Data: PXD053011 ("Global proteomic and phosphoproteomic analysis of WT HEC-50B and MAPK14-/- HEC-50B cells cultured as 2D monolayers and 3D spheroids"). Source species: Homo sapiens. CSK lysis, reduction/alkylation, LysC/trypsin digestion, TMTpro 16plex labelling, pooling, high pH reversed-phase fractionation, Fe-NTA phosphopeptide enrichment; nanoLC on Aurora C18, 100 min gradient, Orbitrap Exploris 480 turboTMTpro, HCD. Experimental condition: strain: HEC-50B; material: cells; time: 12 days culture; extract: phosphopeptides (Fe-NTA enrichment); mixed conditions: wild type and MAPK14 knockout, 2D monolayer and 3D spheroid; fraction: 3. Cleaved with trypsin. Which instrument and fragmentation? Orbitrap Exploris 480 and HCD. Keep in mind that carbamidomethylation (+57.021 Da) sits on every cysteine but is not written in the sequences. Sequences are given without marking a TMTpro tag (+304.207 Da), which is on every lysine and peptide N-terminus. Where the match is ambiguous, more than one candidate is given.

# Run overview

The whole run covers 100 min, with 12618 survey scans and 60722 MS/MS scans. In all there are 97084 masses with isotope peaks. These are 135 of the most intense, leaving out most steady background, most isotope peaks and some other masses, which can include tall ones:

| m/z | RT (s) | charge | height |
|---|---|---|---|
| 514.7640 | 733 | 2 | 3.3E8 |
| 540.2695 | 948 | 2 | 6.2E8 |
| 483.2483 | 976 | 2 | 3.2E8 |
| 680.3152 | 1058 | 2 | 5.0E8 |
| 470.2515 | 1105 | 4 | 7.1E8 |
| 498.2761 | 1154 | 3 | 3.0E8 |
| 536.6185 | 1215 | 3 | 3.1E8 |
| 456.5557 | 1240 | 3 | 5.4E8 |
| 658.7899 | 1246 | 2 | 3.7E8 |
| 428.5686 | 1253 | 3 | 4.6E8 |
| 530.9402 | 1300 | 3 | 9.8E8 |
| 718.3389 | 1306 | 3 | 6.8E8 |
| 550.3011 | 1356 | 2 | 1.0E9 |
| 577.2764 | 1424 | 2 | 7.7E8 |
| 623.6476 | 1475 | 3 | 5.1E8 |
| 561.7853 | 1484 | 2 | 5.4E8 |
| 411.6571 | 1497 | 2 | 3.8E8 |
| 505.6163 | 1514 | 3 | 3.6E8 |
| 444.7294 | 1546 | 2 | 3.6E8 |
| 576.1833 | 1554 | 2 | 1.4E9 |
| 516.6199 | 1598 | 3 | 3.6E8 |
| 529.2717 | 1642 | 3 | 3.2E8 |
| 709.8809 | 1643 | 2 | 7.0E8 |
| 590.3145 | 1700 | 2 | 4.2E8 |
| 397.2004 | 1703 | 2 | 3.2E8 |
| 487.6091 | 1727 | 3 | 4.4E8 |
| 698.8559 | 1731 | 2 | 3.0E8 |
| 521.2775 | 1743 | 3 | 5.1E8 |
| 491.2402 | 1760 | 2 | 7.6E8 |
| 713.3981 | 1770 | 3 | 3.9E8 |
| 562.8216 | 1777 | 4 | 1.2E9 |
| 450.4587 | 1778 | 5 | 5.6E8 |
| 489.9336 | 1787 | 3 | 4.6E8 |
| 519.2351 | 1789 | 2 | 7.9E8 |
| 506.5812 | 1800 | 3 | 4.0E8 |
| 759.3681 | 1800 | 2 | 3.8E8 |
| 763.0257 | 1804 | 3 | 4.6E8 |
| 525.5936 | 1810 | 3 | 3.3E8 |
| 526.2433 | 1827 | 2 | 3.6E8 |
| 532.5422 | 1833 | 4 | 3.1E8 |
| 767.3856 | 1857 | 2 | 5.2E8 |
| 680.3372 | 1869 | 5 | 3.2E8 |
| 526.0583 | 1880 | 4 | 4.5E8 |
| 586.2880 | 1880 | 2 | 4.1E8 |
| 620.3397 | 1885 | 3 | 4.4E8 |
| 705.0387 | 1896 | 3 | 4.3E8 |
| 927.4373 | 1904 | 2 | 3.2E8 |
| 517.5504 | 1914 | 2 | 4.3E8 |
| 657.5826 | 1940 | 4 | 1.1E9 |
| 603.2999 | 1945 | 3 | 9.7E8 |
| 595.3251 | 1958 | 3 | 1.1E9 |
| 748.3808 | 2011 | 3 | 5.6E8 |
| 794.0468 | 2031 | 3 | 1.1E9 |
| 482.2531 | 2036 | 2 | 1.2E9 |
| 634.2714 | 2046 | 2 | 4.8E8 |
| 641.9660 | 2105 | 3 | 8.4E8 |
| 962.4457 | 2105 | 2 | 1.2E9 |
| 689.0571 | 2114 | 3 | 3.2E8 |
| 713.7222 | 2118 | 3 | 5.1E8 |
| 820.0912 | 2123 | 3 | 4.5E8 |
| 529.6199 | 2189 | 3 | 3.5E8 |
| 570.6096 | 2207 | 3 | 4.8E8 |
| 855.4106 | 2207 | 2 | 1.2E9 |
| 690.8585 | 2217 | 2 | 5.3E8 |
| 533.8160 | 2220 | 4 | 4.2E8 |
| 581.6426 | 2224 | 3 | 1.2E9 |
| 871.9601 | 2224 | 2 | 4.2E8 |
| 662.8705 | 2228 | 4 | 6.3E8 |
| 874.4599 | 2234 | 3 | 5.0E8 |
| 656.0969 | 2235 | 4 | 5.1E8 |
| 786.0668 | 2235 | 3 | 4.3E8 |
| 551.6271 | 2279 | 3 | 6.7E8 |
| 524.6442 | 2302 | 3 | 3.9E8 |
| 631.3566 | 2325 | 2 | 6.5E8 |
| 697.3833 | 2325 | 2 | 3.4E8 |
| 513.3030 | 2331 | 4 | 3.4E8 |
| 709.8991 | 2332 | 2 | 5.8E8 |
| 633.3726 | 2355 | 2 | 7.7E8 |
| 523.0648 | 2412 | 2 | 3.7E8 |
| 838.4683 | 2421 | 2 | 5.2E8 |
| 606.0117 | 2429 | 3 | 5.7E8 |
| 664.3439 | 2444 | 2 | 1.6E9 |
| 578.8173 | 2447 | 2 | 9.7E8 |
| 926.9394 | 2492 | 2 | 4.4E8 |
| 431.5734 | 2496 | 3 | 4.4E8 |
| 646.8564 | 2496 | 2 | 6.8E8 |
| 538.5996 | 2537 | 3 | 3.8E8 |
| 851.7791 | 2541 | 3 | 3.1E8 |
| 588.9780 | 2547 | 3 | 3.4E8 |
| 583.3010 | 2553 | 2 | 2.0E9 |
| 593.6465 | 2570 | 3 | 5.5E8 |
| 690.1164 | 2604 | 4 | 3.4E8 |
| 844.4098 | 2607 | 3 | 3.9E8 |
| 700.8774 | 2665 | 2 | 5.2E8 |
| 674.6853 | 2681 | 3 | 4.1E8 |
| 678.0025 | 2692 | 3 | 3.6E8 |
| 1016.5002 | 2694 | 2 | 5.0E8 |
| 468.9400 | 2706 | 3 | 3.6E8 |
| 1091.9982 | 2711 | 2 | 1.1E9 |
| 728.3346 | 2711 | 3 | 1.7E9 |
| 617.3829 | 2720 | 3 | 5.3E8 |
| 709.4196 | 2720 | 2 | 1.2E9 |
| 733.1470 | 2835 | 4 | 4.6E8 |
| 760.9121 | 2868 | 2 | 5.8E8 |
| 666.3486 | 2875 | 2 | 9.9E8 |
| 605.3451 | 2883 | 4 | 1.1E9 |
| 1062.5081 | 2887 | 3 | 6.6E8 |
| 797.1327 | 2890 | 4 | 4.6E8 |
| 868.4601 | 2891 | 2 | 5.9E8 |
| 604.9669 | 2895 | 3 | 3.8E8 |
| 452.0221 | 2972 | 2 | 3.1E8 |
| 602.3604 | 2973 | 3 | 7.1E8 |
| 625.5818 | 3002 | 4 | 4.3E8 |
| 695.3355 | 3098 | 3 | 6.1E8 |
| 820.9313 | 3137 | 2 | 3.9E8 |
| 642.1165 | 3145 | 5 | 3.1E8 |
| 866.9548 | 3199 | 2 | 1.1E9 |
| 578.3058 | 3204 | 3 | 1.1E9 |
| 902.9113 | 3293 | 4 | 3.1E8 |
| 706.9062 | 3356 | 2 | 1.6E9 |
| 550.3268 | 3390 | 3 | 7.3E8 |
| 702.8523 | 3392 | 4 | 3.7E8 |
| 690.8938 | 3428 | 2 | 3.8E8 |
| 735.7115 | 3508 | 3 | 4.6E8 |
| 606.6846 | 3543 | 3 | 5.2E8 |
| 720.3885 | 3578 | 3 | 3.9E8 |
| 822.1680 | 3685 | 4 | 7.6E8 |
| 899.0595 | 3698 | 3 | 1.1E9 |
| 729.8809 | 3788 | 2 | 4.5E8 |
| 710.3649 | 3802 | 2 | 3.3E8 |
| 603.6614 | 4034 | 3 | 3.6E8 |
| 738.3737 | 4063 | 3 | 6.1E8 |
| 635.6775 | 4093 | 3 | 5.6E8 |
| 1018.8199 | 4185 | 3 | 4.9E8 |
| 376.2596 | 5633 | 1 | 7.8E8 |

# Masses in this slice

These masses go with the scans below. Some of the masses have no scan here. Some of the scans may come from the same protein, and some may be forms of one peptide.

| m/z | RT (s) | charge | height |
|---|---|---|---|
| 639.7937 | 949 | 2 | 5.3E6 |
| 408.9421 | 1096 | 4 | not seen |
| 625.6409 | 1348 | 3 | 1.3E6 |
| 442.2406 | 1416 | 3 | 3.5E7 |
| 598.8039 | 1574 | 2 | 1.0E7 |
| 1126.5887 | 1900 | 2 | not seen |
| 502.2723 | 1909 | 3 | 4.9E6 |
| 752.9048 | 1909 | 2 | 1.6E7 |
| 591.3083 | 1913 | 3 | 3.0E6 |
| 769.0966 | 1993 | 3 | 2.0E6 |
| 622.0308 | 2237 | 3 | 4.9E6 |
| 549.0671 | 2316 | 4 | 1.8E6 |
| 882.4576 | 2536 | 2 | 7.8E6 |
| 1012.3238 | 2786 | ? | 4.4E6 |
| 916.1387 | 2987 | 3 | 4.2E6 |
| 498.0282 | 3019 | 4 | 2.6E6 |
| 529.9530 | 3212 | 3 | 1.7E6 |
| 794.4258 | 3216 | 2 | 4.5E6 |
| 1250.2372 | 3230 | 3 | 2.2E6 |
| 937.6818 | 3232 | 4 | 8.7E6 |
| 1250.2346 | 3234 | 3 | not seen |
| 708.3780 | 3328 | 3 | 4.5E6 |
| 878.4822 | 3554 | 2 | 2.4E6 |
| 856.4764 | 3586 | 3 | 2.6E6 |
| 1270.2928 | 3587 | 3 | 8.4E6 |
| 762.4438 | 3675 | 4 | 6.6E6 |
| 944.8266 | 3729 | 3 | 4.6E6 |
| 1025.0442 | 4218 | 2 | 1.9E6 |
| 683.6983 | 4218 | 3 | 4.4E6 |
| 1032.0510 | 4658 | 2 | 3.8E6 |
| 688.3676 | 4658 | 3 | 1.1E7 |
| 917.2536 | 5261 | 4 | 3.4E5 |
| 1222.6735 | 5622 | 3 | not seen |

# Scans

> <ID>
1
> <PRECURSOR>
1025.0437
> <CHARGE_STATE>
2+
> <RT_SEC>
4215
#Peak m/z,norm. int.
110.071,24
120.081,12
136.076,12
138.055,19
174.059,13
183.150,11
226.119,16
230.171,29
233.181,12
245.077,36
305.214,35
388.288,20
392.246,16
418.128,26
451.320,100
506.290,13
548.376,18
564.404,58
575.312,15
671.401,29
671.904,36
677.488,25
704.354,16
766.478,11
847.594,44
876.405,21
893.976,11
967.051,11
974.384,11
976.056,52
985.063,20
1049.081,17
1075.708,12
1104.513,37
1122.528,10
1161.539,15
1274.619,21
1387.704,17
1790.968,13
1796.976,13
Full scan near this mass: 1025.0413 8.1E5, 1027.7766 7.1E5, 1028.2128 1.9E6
Ion assignments: 305.21 [tag ion]; 392.25 [b1]; 451.32 [y1]; 506.29 [b2]; 564.40 [y2]; 575.31 [b3-H3PO4]; 677.49 [y3]; 704.35 [b4-H3PO4]; 847.59 [y5]; 876.41 [b6-H3PO4]; 974.38 [b6]; 976.06 [parent-H3PO4++]; 1075.71 [y7]; 1104.51 [b8-H3PO4]; 1161.54 [b9-H3PO4]; 1274.62 [b10-H3PO4]; 1387.70 [b11-H3PO4]
Leading candidate: SNS(ph)EGDLDGLILK, firm

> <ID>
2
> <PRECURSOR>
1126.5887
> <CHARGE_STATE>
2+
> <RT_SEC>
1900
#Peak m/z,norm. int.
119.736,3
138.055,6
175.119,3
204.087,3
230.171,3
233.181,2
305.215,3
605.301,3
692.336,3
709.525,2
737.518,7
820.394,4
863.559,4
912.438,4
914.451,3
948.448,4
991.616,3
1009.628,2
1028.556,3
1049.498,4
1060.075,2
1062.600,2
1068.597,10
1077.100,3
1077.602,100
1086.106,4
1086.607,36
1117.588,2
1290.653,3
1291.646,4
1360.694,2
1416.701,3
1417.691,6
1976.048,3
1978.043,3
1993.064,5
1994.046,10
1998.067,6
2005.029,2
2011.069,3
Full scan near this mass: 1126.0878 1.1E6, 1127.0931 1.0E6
Ion assignments: 175.12 [y1]; 305.22 [tag ion]; 605.30 [y5]; 692.34 [y6]; 709.53 [a1]; 737.52 [b1]; 820.39 [y7]; 863.56 [b3-H3PO4]; 948.45 [y8]; 991.62 [b4-H3PO4]; 1049.50 [y9]; 1077.10 [parent-H3PO4++]; 1077.60 [parent-H3PO4++ M+1]; 1290.65 [y11]; 1291.65 [y11 M+1]
Leading candidate: KGS(ph)QITQQSTNQSR at M+1, firm

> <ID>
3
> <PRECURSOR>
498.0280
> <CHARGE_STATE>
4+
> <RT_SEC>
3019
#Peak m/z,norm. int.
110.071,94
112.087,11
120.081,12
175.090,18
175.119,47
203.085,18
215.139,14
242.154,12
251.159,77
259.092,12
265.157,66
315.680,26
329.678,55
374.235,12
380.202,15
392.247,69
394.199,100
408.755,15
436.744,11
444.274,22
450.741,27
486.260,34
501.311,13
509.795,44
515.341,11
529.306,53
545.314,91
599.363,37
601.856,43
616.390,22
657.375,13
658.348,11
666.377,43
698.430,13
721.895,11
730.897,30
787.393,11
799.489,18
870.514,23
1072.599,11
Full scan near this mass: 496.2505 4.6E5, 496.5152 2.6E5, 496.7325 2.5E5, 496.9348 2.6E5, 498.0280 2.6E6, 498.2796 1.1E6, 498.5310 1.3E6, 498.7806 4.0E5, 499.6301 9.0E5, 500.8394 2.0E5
Ion assignments: 110.07 [Imm-H]; 112.09 [Imm-R-NH3]; 175.09 [internal AM-CO]; 175.12 [y1]; 203.09 [internal AM]; 259.09 [internal EE]; 265.16 [b2++]; 329.68 [b3++]; 392.25 [b1]; 394.20 [b4++]; 408.76 [y7++]; 444.27 [y8++]; 450.74 [b5++]; 486.26 [b6++]; 501.31 [a2]; 509.80 [y9++]; 515.34 [y4]; 529.31 [b2]; 545.31 [y10++]; 599.36 [y5-NH3]; 601.86 [y11++]; 616.39 [y5]; 657.38 [y12-H2O++]; 658.35 [b3]; 666.38 [y12++]; 698.43 [y6-NH3]; 721.90 [y13-H2O++]; 730.90 [y13++]; 787.39 [b4]; 870.51 [y8-NH3]; 1072.60 [y10-NH3]
Leading candidate: SHEEIAMATVTALRR, firm

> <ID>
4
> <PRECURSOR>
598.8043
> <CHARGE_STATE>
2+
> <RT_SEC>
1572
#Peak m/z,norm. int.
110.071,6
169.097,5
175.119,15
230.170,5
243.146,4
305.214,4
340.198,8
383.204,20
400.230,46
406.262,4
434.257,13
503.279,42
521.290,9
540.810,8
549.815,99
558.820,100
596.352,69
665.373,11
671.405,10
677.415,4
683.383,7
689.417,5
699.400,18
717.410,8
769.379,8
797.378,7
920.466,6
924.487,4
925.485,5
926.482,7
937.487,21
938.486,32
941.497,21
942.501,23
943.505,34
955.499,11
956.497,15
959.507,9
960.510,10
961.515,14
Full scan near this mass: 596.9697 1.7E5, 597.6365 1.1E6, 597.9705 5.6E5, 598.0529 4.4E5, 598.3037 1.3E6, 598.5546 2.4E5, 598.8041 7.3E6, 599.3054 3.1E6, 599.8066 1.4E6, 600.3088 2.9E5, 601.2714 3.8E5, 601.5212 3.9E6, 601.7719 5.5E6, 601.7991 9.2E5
Ion assignments: 169.10 [internal PA]; 175.12 [y1]; 305.21 [tag ion]; 383.20 [y4-NH3]; 400.23 [y4]; 406.26 [a1]; 434.26 [b1]; 503.28 [b2-H3PO4]; 549.82 [parent-H3PO4++]; 596.35 [y6]; 665.37 [y7-H3PO4]; 699.40 [b4-H3PO4]; 769.38 [a4]; 797.38 [b4]
Leading candidate: ES(ph)PVPAGR, firm

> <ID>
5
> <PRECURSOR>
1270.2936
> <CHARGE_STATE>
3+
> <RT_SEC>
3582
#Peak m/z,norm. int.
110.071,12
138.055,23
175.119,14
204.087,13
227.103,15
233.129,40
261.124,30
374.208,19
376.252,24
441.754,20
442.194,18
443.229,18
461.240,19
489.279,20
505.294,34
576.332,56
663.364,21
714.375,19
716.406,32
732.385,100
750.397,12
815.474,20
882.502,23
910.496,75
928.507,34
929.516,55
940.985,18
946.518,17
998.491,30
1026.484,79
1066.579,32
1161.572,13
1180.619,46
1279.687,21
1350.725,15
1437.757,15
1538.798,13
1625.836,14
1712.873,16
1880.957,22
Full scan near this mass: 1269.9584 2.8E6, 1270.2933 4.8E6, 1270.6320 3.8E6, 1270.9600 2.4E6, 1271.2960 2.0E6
Ion assignments: 110.07 [Imm-H]; 175.12 [y1]; 227.10 [internal PE]; 233.13 [internal PY-CO]; 261.12 [internal PY]; 374.21 [internal PYL]; 376.25 [b1]; 442.19 [internal PETN]; 461.24 [internal PYLS]; 489.28 [y4]; 505.29 [b2]; 576.33 [b3]; 663.36 [b4]; 716.41 [y6]; 732.39 [b5-H3PO4]; 815.47 [y7]; 928.51 [b7-H3PO4]; 929.52 [y8]; 940.99 [y18++]; 998.49 [a7]; 1026.48 [b7]; 1066.58 [y9]; 1161.57 [y22++]; 1180.62 [y10]; 1279.69 [y11]; 1350.73 [y12]; 1437.76 [y13]; 1538.80 [y14]; 1625.84 [y15]; 1712.87 [y16]; 1880.96 [y18]
Leading candidate: AEASS(ph)PVPYLSPETNPASSTSAVNHNVNLTNVR at M+1, tentative; else AEASSPVPYLS(ph)PETNPASSTSAVNHNVNLTNVR at M+1, speculative
These differ only in where the modification sits.

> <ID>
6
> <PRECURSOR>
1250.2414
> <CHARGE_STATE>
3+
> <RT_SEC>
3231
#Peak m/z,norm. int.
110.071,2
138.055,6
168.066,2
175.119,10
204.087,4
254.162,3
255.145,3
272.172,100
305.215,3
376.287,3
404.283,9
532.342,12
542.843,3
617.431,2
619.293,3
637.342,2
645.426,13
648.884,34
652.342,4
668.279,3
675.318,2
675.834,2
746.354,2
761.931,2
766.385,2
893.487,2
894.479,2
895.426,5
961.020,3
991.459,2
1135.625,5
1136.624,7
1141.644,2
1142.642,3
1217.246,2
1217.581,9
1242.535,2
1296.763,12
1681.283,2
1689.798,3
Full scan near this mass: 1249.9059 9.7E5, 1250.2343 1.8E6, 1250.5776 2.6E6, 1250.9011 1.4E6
Ion assignments: 110.07 [Imm-H]; 175.12 [y1]; 254.16 [y2-H2O]; 255.15 [y2-NH3]; 272.17 [y2]; 305.22 [tag ion]; 376.29 [a1]; 404.28 [b1]; 532.34 [b2]; 542.84 [b7++]; 617.43 [a3]; 637.34 [y5]; 645.43 [b3]; 648.88 [b9++]; 652.34 [internal PVSRPD]; 761.93 [b11++]; 766.39 [y6]; 895.43 [y7]; 961.02 [b15++]; 1217.25 [parent-H3PO4+++]; 1217.58 [parent-H3PO4+++ M+1]; 1242.54 [y10-H3PO4]; 1296.76 [b9]; 1689.80 [b27-H3PO4++]
Leading candidate: VQIPVSRPDPEPVSDNEEDS(ph)YDEEIHDPR at M+1, good

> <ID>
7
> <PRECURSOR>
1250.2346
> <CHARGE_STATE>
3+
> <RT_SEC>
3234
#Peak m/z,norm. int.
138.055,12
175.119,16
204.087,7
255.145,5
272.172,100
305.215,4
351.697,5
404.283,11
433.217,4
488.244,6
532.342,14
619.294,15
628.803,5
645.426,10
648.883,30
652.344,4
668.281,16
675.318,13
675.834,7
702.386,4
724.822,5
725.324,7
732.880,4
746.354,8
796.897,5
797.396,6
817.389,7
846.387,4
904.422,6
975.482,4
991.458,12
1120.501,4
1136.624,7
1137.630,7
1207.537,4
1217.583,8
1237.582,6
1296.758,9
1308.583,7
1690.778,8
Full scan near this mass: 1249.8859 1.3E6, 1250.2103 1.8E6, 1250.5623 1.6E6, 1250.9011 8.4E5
Ion assignments: 175.12 [y1]; 255.15 [y2-NH3]; 272.17 [y2]; 305.22 [tag ion]; 404.28 [b1]; 532.34 [b2]; 645.43 [b3]; 648.88 [b9++]; 652.34 [internal PVSRPD]; 1217.58 [parent-H3PO4+++]; 1296.76 [b9]
Leading candidate: VQIPVSRPDPEPVSDN(deam)EEDS(ph)YDEEIHDPR, speculative; else VQIPVSRPDPEPVSDNEEDS(ph)YDEEIHDPR at M+1, speculative; else VQIPVSRPDPEPVS(ph)DNEEDSYDEEIHDPR at M+1, speculative; else VQIPVSRPDPEPVSDNEEDSY(ph)DEEIHDPR at M+1, speculative

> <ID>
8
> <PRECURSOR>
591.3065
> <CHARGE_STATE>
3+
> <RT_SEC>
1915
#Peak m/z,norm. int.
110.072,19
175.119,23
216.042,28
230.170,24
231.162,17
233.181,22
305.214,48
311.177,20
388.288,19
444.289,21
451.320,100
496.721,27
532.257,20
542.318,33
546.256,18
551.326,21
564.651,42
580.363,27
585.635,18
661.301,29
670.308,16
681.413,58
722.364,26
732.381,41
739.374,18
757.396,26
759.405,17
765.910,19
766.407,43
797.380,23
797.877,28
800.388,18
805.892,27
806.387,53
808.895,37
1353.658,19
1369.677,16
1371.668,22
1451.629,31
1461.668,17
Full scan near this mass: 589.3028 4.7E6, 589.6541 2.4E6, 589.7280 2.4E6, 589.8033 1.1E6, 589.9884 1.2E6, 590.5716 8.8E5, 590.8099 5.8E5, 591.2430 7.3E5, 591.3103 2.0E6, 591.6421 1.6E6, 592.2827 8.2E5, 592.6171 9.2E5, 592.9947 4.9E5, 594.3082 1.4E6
Ion assignments: 216.04 [Imm-Y(ph)]; 231.16 [b1++]; 305.21 [tag ion]; 311.18 [b2++]; 451.32 [y1]; 496.72 [b4++]; 546.26 [b5++]; 580.36 [y2]; 585.64 [parent-NH3+++]; 661.30 [b7++]; 681.41 [y3]; 732.38 [b3-NH3]
Leading candidate: RCQY(ph)VTEK, firm

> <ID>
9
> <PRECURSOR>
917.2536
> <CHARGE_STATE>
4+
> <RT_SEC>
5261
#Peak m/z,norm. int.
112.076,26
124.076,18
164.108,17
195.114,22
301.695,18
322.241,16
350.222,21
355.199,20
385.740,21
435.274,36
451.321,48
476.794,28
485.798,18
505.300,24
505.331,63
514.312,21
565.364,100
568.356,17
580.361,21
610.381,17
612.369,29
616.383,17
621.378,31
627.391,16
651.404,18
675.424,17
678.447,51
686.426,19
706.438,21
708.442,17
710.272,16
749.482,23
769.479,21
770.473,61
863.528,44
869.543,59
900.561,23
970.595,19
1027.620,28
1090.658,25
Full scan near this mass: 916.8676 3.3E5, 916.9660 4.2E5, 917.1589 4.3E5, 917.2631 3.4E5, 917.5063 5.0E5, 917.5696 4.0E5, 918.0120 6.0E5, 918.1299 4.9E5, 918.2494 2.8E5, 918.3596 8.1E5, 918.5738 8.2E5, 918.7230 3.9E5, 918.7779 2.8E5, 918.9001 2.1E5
Ion assignments: 195.11 [internal PP]; 451.32 [y1]; 505.33 [b2]; 565.36 [y2]; 678.45 [y3]; 749.48 [y4]; 770.47 [b5]; 863.53 [y5]; 869.54 [b6]; 970.60 [b7]; 1027.62 [b8]; 1090.66 [y7]
Leading candidate: TVPPAVTGITFLSGGQSEEEASINLNAINK, good

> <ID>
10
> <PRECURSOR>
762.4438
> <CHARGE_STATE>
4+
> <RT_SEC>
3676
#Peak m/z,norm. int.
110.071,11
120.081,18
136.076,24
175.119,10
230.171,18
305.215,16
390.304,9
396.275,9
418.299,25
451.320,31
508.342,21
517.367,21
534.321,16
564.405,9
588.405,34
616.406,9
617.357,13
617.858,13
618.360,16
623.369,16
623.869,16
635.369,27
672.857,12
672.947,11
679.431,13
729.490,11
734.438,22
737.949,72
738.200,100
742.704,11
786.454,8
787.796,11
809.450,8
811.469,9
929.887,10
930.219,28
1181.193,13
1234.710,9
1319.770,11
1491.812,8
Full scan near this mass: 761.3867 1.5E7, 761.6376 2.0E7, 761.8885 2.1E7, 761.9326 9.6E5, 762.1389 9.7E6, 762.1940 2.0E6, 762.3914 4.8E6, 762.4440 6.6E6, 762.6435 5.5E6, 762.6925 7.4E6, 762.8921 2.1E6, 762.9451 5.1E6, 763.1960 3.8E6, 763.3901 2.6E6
Ion assignments: 175.12 [y1]; 305.22 [tag ion]; 390.30 [a1]; 396.28 [y4++]; 418.30 [b1]; 517.37 [b2]; 588.41 [b3]; 616.41 [b7++]; 617.86 [y9-H3PO4++]; 618.36 [y9-H3PO4++ M+1]; 672.95 [b8++]; 729.49 [b9++]; 737.95 [parent-H3PO4++++]; 738.20 [parent-H3PO4++++ M+1]; 1181.19 [y18-H3PO4++]; 1234.71 [y9-H3PO4]; 1491.81 [y12-H3PO4]
Leading candidate: IVAPGKGILAADES(ph)TGSIAKR, tentative; else IVAPGKGILAADESTGS(ph)IAKR, speculative; else IVAPGKGILAADEST(ph)GSIAKR, speculative
These differ only in where the modification sits.
Probably co-isolated: TQTVCNFTDGALVQHQEWDGK (4+, m/z 761.39): 451.32 [y1]; 508.34 [y2]; 534.32 [b2]; 623.37 [y3]; 635.37 [b3]; 734.44 [b4]; 809.45 [y4]

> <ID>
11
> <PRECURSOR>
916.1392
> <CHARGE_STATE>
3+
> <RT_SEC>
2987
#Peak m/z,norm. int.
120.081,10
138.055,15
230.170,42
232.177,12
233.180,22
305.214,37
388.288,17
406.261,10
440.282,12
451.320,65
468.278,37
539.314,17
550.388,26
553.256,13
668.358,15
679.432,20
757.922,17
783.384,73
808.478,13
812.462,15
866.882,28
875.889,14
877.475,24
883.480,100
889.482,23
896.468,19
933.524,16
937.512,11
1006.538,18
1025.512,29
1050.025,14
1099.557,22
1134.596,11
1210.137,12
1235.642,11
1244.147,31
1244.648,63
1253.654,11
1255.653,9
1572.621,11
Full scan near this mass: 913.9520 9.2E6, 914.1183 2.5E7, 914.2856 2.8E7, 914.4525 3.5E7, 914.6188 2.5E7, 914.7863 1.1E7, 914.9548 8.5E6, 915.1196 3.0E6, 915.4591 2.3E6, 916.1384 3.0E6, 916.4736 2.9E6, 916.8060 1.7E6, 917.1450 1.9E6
Ion assignments: 305.21 [tag ion]; 440.28 [a1]; 451.32 [y1]; 468.28 [b1]; 539.31 [b2]; 550.39 [y2]; 668.36 [b3]; 679.43 [y3]; 757.92 [b8++]; 783.38 [b4]; 808.48 [y4]; 812.46 [y9-H3PO4++]; 883.48 [parent-H3PO4+++]; 896.47 [b5]; 933.52 [y11-H3PO4++]; 937.51 [y5]; 1006.54 [y6-H3PO4]; 1025.51 [b6]; 1050.03 [b13-H3PO4++]; 1099.56 [b14-H3PO4++]; 1134.60 [y7-H3PO4]
Leading candidate: YAEDIEGKQS(ph)EEEVK, firm

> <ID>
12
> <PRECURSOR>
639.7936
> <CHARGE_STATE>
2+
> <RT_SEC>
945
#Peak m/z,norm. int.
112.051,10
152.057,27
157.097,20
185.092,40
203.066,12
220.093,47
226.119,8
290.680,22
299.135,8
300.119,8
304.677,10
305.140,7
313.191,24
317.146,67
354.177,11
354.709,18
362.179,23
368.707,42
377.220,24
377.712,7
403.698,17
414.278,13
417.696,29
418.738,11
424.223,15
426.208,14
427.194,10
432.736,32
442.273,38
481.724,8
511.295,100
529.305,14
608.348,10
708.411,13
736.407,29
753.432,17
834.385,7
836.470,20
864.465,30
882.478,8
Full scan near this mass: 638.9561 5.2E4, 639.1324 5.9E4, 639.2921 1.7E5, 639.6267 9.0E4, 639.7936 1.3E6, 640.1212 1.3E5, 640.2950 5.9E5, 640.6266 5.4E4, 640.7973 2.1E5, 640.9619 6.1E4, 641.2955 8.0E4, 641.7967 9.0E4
Ion assignments: 157.10 [internal PS-CO]; 185.09 [internal PS]; 203.07 [y2-NH3]; 220.09 [y2]; 226.12 [internal PQ]; 299.14 [y3-H2O]; 300.12 [y3-NH3]; 317.15 [y3]; 354.18 [internal PQQ]; 368.71 [b4-H3PO4++]; 414.28 [a1]; 417.70 [b4++]; 427.19 [y4-H2O]; 432.74 [b5-H3PO4++]; 442.27 [b1]; 481.72 [b5++]; 511.30 [b2-H3PO4]; 608.35 [b3-H3PO4]; 736.41 [b4-H3PO4]; 834.39 [b4]; 864.47 [b5-H3PO4]
Leading candidate: HS(ph)PQQPSN, firm

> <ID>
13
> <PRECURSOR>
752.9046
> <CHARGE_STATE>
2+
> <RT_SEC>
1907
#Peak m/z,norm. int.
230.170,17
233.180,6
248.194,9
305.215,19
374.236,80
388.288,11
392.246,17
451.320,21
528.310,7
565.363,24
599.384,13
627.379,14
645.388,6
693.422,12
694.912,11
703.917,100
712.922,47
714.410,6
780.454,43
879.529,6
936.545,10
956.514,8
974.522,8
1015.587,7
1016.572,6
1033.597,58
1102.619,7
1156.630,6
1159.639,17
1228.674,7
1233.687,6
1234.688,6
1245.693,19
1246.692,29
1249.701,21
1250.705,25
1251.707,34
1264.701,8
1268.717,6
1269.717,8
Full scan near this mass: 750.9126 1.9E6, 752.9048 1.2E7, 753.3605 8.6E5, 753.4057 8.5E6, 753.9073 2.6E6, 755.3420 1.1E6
Ion assignments: 305.22 [tag ion]; 451.32 [y1]; 528.31 [b3-H3PO4]; 565.36 [y2]; 627.38 [b4-H3PO4]; 693.42 [y3]; 703.92 [parent-H3PO4++]; 714.41 [b5-H3PO4]; 780.45 [y4]; 879.53 [y5]; 936.55 [y6]; 956.51 [b7-H3PO4]; 1015.59 [y7-H2O]; 1016.57 [y7-NH3]; 1033.60 [y7]
Leading candidate: S(ph)PGVSQNK, firm

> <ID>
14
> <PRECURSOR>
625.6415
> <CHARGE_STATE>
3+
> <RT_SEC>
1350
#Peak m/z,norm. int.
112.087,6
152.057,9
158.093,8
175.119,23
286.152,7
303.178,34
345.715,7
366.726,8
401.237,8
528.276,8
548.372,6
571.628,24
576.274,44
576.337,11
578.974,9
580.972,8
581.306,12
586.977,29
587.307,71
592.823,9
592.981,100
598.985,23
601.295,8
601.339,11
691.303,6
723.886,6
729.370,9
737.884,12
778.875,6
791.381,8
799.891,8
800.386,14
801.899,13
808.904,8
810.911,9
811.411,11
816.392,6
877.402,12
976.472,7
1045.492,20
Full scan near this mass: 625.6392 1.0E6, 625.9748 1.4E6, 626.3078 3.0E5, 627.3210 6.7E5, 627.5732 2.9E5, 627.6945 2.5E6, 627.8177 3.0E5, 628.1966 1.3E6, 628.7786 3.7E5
Ion assignments: 112.09 [Imm-R-NH3]; 158.09 [y1-NH3]; 175.12 [y1]; 286.15 [y2-NH3]; 303.18 [y2]; 366.73 [b3++]; 401.24 [b4-H3PO4++]; 576.27 [y5]; 592.98 [parent-H3PO4+++]; 601.30 [y11-H3PO4++]; 601.34 [b8-H3PO4++]; 691.30 [y6]; 737.88 [b11-H3PO4++]; 877.40 [y8]; 976.47 [y9]; 1045.49 [y10-H3PO4]
Leading candidate: RDRS(ph)VSVDSGEQR, firm

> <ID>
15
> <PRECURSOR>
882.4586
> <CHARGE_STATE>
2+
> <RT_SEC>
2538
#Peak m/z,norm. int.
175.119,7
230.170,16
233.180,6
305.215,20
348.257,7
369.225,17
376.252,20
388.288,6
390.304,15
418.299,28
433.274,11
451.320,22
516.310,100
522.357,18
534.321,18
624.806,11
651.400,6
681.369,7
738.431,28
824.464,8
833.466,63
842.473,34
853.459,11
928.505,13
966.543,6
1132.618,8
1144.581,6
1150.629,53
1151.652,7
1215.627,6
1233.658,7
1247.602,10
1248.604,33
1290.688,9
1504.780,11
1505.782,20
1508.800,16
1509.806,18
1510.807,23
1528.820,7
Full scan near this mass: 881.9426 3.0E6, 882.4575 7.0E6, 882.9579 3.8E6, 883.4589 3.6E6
Ion assignments: 305.22 [tag ion]; 348.26 [a1]; 376.25 [b1]; 433.27 [b2]; 451.32 [y1]; 516.31 [b3-H3PO4]; 522.36 [y2]; 651.40 [y3]; 738.43 [y4]; 833.47 [parent-H3PO4++]; 853.46 [y5]; 928.51 [b7-H3PO4]; 966.54 [y6]; 1132.62 [y8-H2O]; 1144.58 [b9-H3PO4]; 1150.63 [y8]; 1215.63 [b10-H3PO4]; 1233.66 [y9-H3PO4]; 1290.69 [y10-H3PO4]
Leading candidate: AGT(ph)PSLDSEAK, fair; else AGTPS(ph)LDSEAK, speculative
These differ only in where the modification sits.

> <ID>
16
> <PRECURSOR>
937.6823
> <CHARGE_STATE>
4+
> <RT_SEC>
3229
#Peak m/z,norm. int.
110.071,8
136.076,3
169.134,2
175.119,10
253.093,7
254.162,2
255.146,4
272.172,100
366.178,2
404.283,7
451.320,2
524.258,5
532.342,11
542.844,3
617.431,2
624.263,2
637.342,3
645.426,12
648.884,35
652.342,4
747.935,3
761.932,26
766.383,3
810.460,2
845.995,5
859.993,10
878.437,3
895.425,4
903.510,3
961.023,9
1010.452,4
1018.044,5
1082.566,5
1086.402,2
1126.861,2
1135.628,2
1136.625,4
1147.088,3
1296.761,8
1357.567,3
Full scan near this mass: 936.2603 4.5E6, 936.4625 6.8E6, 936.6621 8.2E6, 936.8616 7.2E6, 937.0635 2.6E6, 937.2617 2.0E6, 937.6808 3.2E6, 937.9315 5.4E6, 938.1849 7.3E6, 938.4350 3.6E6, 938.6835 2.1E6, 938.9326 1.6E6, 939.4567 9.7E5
Ion assignments: 110.07 [Imm-H]; 136.08 [Imm-Y]; 175.12 [y1]; 253.09 [internal HD]; 254.16 [y2-H2O]; 255.15 [y2-NH3]; 272.17 [y2]; 366.18 [internal IHD]; 404.28 [b1]; 524.26 [y4]; 532.34 [b2]; 542.84 [b7++]; 617.43 [a3]; 637.34 [y5]; 645.43 [b3]; 648.88 [b9++]; 652.34 [internal PVSRPD]; 761.93 [b11++]; 766.38 [y6]; 810.46 [b12++]; 859.99 [b13++]; 895.43 [y7]; 903.51 [b14++]; 961.02 [b15++]; 1010.45 [y8]; 1018.04 [b16++]; 1082.57 [b17++]; 1147.09 [b18++]; 1296.76 [b9]; 1357.57 [y11-H3PO4]
Leading candidate: VQIPVSRPDPEPVSDNEEDS(ph)YDEEIHDPR, good; else VQIPVSRPDPEPVSDNEEDSY(ph)DEEIHDPR, speculative
These differ only in where the modification sits.

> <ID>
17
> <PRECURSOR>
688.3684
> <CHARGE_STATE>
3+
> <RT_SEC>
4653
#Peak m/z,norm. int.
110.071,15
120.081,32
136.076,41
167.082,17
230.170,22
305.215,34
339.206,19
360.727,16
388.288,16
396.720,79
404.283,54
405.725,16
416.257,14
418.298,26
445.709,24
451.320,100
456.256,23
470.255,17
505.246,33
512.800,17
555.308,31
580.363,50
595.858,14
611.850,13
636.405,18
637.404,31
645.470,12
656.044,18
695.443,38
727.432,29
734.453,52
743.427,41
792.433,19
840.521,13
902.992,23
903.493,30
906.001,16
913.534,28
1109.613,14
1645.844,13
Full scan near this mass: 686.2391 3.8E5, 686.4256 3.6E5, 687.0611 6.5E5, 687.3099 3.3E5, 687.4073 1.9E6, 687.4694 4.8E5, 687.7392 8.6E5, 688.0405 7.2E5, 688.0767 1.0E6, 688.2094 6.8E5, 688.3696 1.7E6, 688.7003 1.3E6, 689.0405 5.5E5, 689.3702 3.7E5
Ion assignments: 120.08 [Imm-F]; 136.08 [Imm-Y]; 305.22 [tag ion]; 339.21 [b3-H3PO4++]; 396.72 [b4-H3PO4++]; 445.71 [b4++]; 451.32 [y1]; 470.26 [b5-H3PO4++]; 555.31 [b7-H3PO4++]; 580.36 [y2]; 611.85 [b8-H3PO4++]; 743.43 [y3]; 792.43 [b4-H3PO4]; 913.53 [y5]; 1109.61 [b7-H3PO4]
Leading candidate: RFS(ph)DFLGLYEK, firm

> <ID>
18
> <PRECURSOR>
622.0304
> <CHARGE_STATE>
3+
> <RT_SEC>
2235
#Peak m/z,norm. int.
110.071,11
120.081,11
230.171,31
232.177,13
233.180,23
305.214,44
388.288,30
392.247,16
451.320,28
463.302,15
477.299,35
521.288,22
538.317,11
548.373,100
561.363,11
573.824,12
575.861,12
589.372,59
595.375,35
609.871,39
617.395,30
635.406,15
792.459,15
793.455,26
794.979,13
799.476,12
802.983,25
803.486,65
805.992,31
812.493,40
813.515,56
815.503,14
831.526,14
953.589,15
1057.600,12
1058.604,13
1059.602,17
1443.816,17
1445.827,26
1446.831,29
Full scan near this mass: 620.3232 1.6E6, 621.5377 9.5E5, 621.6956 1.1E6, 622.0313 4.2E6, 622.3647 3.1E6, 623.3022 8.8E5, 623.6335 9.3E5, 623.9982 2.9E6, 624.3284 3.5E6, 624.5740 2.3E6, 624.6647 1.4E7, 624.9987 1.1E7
Ion assignments: 305.21 [tag ion]; 392.25 [b1]; 451.32 [y1]; 477.30 [b3++]; 521.29 [b2]; 548.37 [y2]; 589.37 [parent-H3PO4+++]; 609.87 [b6-H3PO4++]; 617.40 [y3-H3PO4]; 813.52 [y5-H3PO4]; 953.59 [b3]
Leading candidate: SEKPVS(ph)PK, firm

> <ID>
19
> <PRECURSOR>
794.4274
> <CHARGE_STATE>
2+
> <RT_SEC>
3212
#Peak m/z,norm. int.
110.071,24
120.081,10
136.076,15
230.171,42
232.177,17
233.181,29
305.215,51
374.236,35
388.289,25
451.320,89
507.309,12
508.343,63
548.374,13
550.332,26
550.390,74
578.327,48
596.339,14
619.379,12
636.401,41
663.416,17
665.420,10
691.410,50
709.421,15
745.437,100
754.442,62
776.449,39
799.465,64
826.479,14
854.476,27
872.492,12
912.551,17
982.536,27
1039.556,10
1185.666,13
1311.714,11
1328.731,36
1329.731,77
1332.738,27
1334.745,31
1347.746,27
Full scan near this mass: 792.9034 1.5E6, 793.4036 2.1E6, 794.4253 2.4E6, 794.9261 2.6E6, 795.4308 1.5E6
Ion assignments: 120.08 [Imm-F]; 136.08 [Imm-Y]; 305.22 [tag ion]; 451.32 [y1]; 508.34 [y2]; 578.33 [b3-H3PO4]; 619.38 [y3-NH3]; 636.40 [y3]; 691.41 [b4-H3PO4]; 745.44 [parent-H3PO4++]; 799.47 [y4]; 854.48 [b5-H3PO4]; 912.55 [y5]; 982.54 [b6-H3PO4]; 1039.56 [b7-H3PO4]
Leading candidate: S(ph)GFIYQGK, firm

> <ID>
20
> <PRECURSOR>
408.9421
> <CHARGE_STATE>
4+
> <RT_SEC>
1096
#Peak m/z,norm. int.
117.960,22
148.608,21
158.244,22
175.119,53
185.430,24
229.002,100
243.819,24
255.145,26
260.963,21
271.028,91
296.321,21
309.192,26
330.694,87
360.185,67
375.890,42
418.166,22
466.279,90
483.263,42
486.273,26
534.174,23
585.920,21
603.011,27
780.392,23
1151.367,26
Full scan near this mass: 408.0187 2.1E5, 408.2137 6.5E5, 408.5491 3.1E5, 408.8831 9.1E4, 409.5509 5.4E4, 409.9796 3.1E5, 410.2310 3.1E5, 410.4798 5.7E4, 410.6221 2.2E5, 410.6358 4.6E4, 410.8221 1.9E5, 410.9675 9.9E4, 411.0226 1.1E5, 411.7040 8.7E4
Ion assignments: none made
Leading candidate: unassigned

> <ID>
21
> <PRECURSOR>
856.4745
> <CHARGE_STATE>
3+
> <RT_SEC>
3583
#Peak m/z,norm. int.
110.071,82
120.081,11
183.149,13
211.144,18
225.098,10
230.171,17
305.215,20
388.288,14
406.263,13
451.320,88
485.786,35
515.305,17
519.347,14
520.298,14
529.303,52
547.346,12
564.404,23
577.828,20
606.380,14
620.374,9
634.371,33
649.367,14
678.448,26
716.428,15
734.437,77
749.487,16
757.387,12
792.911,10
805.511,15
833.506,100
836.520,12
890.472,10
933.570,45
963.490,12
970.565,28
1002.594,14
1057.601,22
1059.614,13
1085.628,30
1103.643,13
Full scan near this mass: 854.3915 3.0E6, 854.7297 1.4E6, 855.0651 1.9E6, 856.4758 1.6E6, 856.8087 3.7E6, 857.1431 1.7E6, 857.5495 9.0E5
Ion assignments: 110.07 [Imm-H]; 183.15 [internal PL-CO]; 211.14 [internal PL]; 225.10 [internal HS]; 305.22 [tag ion]; 406.26 [b1]; 451.32 [y1]; 485.79 [b6++]; 519.35 [b2]; 520.30 [b7-H2O++]; 529.30 [b7++]; 564.40 [y2]; 577.83 [b8++]; 606.38 [b3]; 634.37 [b9++]; 678.45 [y3]; 716.43 [b4-H2O]; 734.44 [b4]; 749.49 [y4]; 805.51 [a5]; 833.51 [b5]; 836.52 [y5]; 933.57 [y6]; 970.57 [b6]; 1002.59 [y7-H3PO4]; 1057.60 [b7]; 1103.64 [y8-H3PO4]
Leading candidate: TLSQVHSPLVTS(ph)PSANLK, good

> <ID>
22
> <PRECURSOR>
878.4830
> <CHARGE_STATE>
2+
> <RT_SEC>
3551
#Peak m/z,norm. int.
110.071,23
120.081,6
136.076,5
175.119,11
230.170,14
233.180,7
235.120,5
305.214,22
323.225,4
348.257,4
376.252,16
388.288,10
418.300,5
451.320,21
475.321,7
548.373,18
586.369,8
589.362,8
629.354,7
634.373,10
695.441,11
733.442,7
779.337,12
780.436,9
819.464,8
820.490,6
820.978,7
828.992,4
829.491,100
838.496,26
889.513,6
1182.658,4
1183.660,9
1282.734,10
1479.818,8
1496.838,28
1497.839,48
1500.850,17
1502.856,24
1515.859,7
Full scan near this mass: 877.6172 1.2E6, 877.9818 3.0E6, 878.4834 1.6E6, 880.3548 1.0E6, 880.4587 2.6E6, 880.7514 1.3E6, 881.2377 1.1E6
Ion assignments: 175.12 [y1]; 305.21 [tag ion]; 348.26 [a1]; 376.25 [b1]; 475.32 [b2]; 586.37 [y6]; 589.36 [b3]; 828.99 [parent-H3PO4++]; 829.49 [parent-H3PO4++ M+1]; 889.51 [b6]; 1182.66 [y12-H3PO4]; 1183.66 [y12-H3PO4 M+1]
Leading candidate: AVNTQALS(ph)GAGILR at M+1, fair

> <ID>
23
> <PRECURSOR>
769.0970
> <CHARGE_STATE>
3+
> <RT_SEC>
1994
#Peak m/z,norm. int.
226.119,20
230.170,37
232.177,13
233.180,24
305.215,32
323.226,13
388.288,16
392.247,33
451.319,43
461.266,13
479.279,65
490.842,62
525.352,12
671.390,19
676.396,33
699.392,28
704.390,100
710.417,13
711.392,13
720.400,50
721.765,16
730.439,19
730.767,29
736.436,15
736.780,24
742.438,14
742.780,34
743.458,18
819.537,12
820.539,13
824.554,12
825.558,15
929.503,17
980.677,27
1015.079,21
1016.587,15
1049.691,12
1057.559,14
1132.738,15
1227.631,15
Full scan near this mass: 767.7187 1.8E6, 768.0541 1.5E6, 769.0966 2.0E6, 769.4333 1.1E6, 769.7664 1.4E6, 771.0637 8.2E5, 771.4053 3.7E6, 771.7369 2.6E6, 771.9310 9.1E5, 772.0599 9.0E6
Ion assignments: 226.12 [internal PQ]; 305.22 [tag ion]; 392.25 [b1]; 451.32 [y1]; 461.27 [b2-H2O]; 479.28 [b2]; 490.84 [y3++]; 525.35 [y4-H3PO4++]; 676.40 [a4]; 704.39 [b4]; 736.44 [parent-H3PO4+++]; 929.50 [b6]; 980.68 [y3]; 1049.69 [y4-H3PO4]; 1057.56 [b7]; 1227.63 [b9-H3PO4]
Leading candidate: SSPQPQQTS(ph)PKK, firm

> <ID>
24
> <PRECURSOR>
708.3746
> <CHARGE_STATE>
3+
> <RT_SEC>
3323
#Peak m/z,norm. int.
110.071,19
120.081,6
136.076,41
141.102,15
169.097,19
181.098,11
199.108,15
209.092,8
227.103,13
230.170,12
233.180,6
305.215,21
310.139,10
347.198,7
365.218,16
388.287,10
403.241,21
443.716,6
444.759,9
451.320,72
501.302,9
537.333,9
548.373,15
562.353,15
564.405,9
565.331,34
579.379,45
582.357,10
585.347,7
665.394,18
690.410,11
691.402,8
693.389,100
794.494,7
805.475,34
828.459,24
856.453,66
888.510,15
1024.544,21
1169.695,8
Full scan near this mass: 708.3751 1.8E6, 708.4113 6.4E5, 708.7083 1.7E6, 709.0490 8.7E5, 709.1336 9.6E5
Ion assignments: 136.08 [Imm-Y]; 141.10 [internal PA-CO]; 169.10 [internal PA]; 199.11 [internal PE-CO]; 209.09 [internal PE-H2O]; 227.10 [internal PE]; 305.22 [tag ion]; 403.24 [y4++]; 444.76 [y5-H3PO4++]; 451.32 [y1]; 501.30 [y6-H3PO4++]; 537.33 [a2]; 562.35 [y2-NH3]; 565.33 [b2]; 579.38 [y2]; 585.35 [y8-H3PO4++]; 665.39 [a3]; 690.41 [y3-H2O]; 693.39 [b3]; 805.48 [y4]; 828.46 [a4]; 856.45 [b4]; 888.51 [y5-H3PO4]; 1024.54 [b6]; 1169.70 [y8-H3PO4]
Leading candidate: PYQYPALT(ph)PEQK, firm

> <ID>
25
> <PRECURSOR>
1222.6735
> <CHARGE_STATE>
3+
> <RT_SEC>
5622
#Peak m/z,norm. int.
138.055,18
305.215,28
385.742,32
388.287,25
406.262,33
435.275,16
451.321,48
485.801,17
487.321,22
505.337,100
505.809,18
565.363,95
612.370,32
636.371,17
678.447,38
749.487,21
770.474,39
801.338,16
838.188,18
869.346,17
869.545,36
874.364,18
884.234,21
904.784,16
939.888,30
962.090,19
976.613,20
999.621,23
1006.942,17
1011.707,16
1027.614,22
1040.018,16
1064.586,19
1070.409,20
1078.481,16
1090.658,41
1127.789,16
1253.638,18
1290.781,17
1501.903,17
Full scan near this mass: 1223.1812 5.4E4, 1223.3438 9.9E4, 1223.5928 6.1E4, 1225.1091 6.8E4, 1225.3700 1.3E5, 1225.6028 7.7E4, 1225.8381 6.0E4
The same neutral mass as scan 9, at another charge, but 6 min later. Shared peaks include scan 9's b5, b6, b8, y1, y2, y3, y4 and y7.
Ion assignments: 305.22 [tag ion]; 406.26 [b1]; 451.32 [y1]; 487.32 [b2-H2O]; 505.34 [b2]; 565.36 [y2]; 678.45 [y3]; 749.49 [y4]; 770.47 [b5]; 869.55 [b6]; 976.61 [y6]; 999.62 [a8]; 1027.61 [b8]; 1090.66 [y7]; 1290.78 [y9]; 1501.90 [b12]
Leading candidate: TVPPAVTGITFLSGGQSEEEASINLNAINK, good

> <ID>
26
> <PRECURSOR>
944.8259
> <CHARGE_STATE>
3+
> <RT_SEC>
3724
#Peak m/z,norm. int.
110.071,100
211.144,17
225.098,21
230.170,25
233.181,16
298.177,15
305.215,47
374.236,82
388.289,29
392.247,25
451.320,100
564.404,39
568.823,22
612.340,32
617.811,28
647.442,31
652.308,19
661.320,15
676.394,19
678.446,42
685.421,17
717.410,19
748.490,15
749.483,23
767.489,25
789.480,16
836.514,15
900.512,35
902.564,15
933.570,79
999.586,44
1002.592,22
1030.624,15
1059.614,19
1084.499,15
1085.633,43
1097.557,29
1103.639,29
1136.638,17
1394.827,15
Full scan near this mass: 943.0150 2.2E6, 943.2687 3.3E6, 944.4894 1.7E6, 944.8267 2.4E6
Ion assignments: 110.07 [Imm-H]; 211.14 [internal PL]; 225.10 [internal HS]; 298.18 [internal SPL]; 305.22 [tag ion]; 451.32 [y1]; 564.40 [y2]; 568.82 [b8-H3PO4++]; 612.34 [b9-H3PO4++]; 617.81 [b8++]; 652.31 [b3-H2O]; 661.32 [b9++]; 678.45 [y3]; 685.42 [b4-H3PO4]; 717.41 [b11-H3PO4++]; 749.48 [y4]; 836.51 [y5]; 900.51 [b6-H3PO4]; 933.57 [y6]; 999.59 [b7-H3PO4]; 1002.59 [y7-H3PO4]; 1097.56 [b7]; 1103.64 [y8-H3PO4]; 1136.64 [b8-H3PO4]
Leading candidate: S(ph)PTLSQVHSPLVTS(ph)PSANLK at M+1, good; else SPT(ph)LSQVHSPLVTS(ph)PSANLK at M+1, speculative; else SPTLS(ph)QVHSPLVTS(ph)PSANLK at M+1, speculative
These differ only in where the modification sits.

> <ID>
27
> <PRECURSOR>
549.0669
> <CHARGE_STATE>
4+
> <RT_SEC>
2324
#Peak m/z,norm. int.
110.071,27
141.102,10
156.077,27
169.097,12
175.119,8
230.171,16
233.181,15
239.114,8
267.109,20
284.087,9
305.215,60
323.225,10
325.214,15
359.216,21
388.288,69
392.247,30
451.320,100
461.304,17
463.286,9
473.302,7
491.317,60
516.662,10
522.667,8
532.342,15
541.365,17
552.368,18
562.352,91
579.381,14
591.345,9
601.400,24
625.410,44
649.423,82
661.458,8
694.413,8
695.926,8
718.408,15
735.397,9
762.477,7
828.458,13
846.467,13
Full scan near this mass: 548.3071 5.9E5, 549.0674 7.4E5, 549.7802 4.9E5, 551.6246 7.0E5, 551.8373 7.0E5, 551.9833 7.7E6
Ion assignments: 141.10 [internal PA-CO]; 169.10 [internal PA]; 305.22 [tag ion]; 325.21 [y3++]; 392.25 [b1]; 451.32 [y1]; 473.30 [b2-H2O]; 491.32 [b2]; 541.37 [y4++]; 552.37 [y2]; 562.35 [b3]; 601.40 [internal PAK]; 625.41 [y6++]; 649.42 [y3]; 718.41 [b5-H3PO4]; 846.47 [b6-H3PO4]
Leading candidate: SVASS(ph)QPAKPTK, tentative; else SVAS(ph)SQPAKPTK, tentative
These differ only in where the modification sits.

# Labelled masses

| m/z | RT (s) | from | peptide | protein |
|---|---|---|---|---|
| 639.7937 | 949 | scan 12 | HS(ph)PQQPSN | TJP1 |
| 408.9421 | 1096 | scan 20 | not assigned | - |
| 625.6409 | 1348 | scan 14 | RDRS(ph)VSVDSGEQR | BCL9L |
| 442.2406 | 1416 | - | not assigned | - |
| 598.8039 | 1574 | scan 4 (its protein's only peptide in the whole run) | ES(ph)PVPAGR | PTDSS2 (rests on one peptide) |
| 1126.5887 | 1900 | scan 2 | KGS(ph)QITQQSTNQSR at M+1 | CDK9 |
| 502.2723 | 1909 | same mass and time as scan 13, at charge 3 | S(ph)PGVSQNK | BCL9L |
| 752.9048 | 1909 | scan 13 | S(ph)PGVSQNK | BCL9L |
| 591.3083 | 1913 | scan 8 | RCQY(ph)VTEK | ALDOA (or a close relative) |
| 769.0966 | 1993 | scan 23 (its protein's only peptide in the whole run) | SSPQPQQTS(ph)PKK | PCLO (rests on one peptide) |
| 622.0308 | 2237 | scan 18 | SEKPVS(ph)PK | ARHGEF7 (or a close relative) |
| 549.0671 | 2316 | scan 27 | SVASS(ph)QPAKPTK (site uncertain) | TJP1 |
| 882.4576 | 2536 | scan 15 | AGT(ph)PSLDSEAK (site uncertain) | BCL9L |
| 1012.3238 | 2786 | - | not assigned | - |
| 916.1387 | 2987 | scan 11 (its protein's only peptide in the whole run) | YAEDIEGKQS(ph)EEEVK | CHD9 (rests on one peptide) |
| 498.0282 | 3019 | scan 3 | SHEEIAMATVTALRR | ALDOA |
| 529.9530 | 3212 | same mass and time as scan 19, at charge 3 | S(ph)GFIYQGK | ARHGEF7 (or a close relative) |
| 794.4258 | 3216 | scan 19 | S(ph)GFIYQGK | ARHGEF7 (or a close relative) |
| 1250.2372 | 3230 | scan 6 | VQIPVSRPDPEPVSDNEEDS(ph)YDEEIHDPR at M+1 | TJP1 |
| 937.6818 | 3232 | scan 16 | VQIPVSRPDPEPVSDNEEDS(ph)YDEEIHDPR (site uncertain) | TJP1 |
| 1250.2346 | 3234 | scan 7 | VQIPVSRPDPEPVSDN(deam)EEDS(ph)YDEEIHDPR (only a guess) | TJP1, if the peptide is right |
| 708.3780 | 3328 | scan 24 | PYQYPALT(ph)PEQK | ALDOA |
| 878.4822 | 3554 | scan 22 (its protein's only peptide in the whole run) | AVNTQALS(ph)GAGILR at M+1 (uncertain) | SNX2, if the peptide is right (rests on one peptide) |
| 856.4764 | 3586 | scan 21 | TLSQVHSPLVTS(ph)PSANLK | BCL9L |
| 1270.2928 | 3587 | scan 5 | AEASS(ph)PVPYLSPETNPASSTSAVNHNVNLTNVR at M+1 (site uncertain) | TJP1 |
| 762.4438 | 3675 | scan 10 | IVAPGKGILAADES(ph)TGSIAKR (site uncertain) | ALDOA |
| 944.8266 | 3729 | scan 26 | S(ph)PTLSQVHSPLVTS(ph)PSANLK at M+1 (site uncertain) | BCL9L |
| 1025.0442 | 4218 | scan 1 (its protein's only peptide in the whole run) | SNS(ph)EGDLDGLILK | ZNF84 (rests on one peptide) |
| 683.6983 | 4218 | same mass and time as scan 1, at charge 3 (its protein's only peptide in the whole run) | SNS(ph)EGDLDGLILK | ZNF84 (rests on one peptide) |
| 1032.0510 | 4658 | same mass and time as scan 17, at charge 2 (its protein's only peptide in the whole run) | RFS(ph)DFLGLYEK | SNX1 (rests on one peptide) |
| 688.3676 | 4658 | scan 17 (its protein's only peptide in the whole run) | RFS(ph)DFLGLYEK | SNX1 (rests on one peptide) |
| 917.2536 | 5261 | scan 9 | TVPPAVTGITFLSGGQSEEEASINLNAINK | ALDOA |
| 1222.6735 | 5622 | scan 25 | TVPPAVTGITFLSGGQSEEEASINLNAINK | ALDOA |

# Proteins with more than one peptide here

- Scans 3, 8, 9, 10, 24 and 25: 5 peptides of Fructose-bisphosphate aldolase A (ALDOA, P04075). These scans cover residues 2-13, 23-43, 201-208 and 245-289 of its 364 residues. 1 of the peptides could also come from a close relative.
- Scans 5, 6, 12, 16 and 27: 4 peptides of Tight junction protein 1 (TJP1, Q07157). These scans cover residues 112-140, 175-186, 328-335 and 923-955 of its 1748 residues. Scan 7 may belong here too.
- Scans 13, 14, 15, 21 and 26: 5 peptides of B-cell CLL/lymphoma 9-like protein (BCL9L, Q86UU0). These scans cover residues 113-125, 127-137, 934-953 and 1017-1024 of its 1499 residues.
- Scans 18 and 19: 2 peptides of Isoform 1 of Rho guanine nucleotide exchange factor 7 (ARHGEF7, Q14155-1). These scans cover residues 66-73 and 340-347 of its 646 residues. Each could also come from a close relative.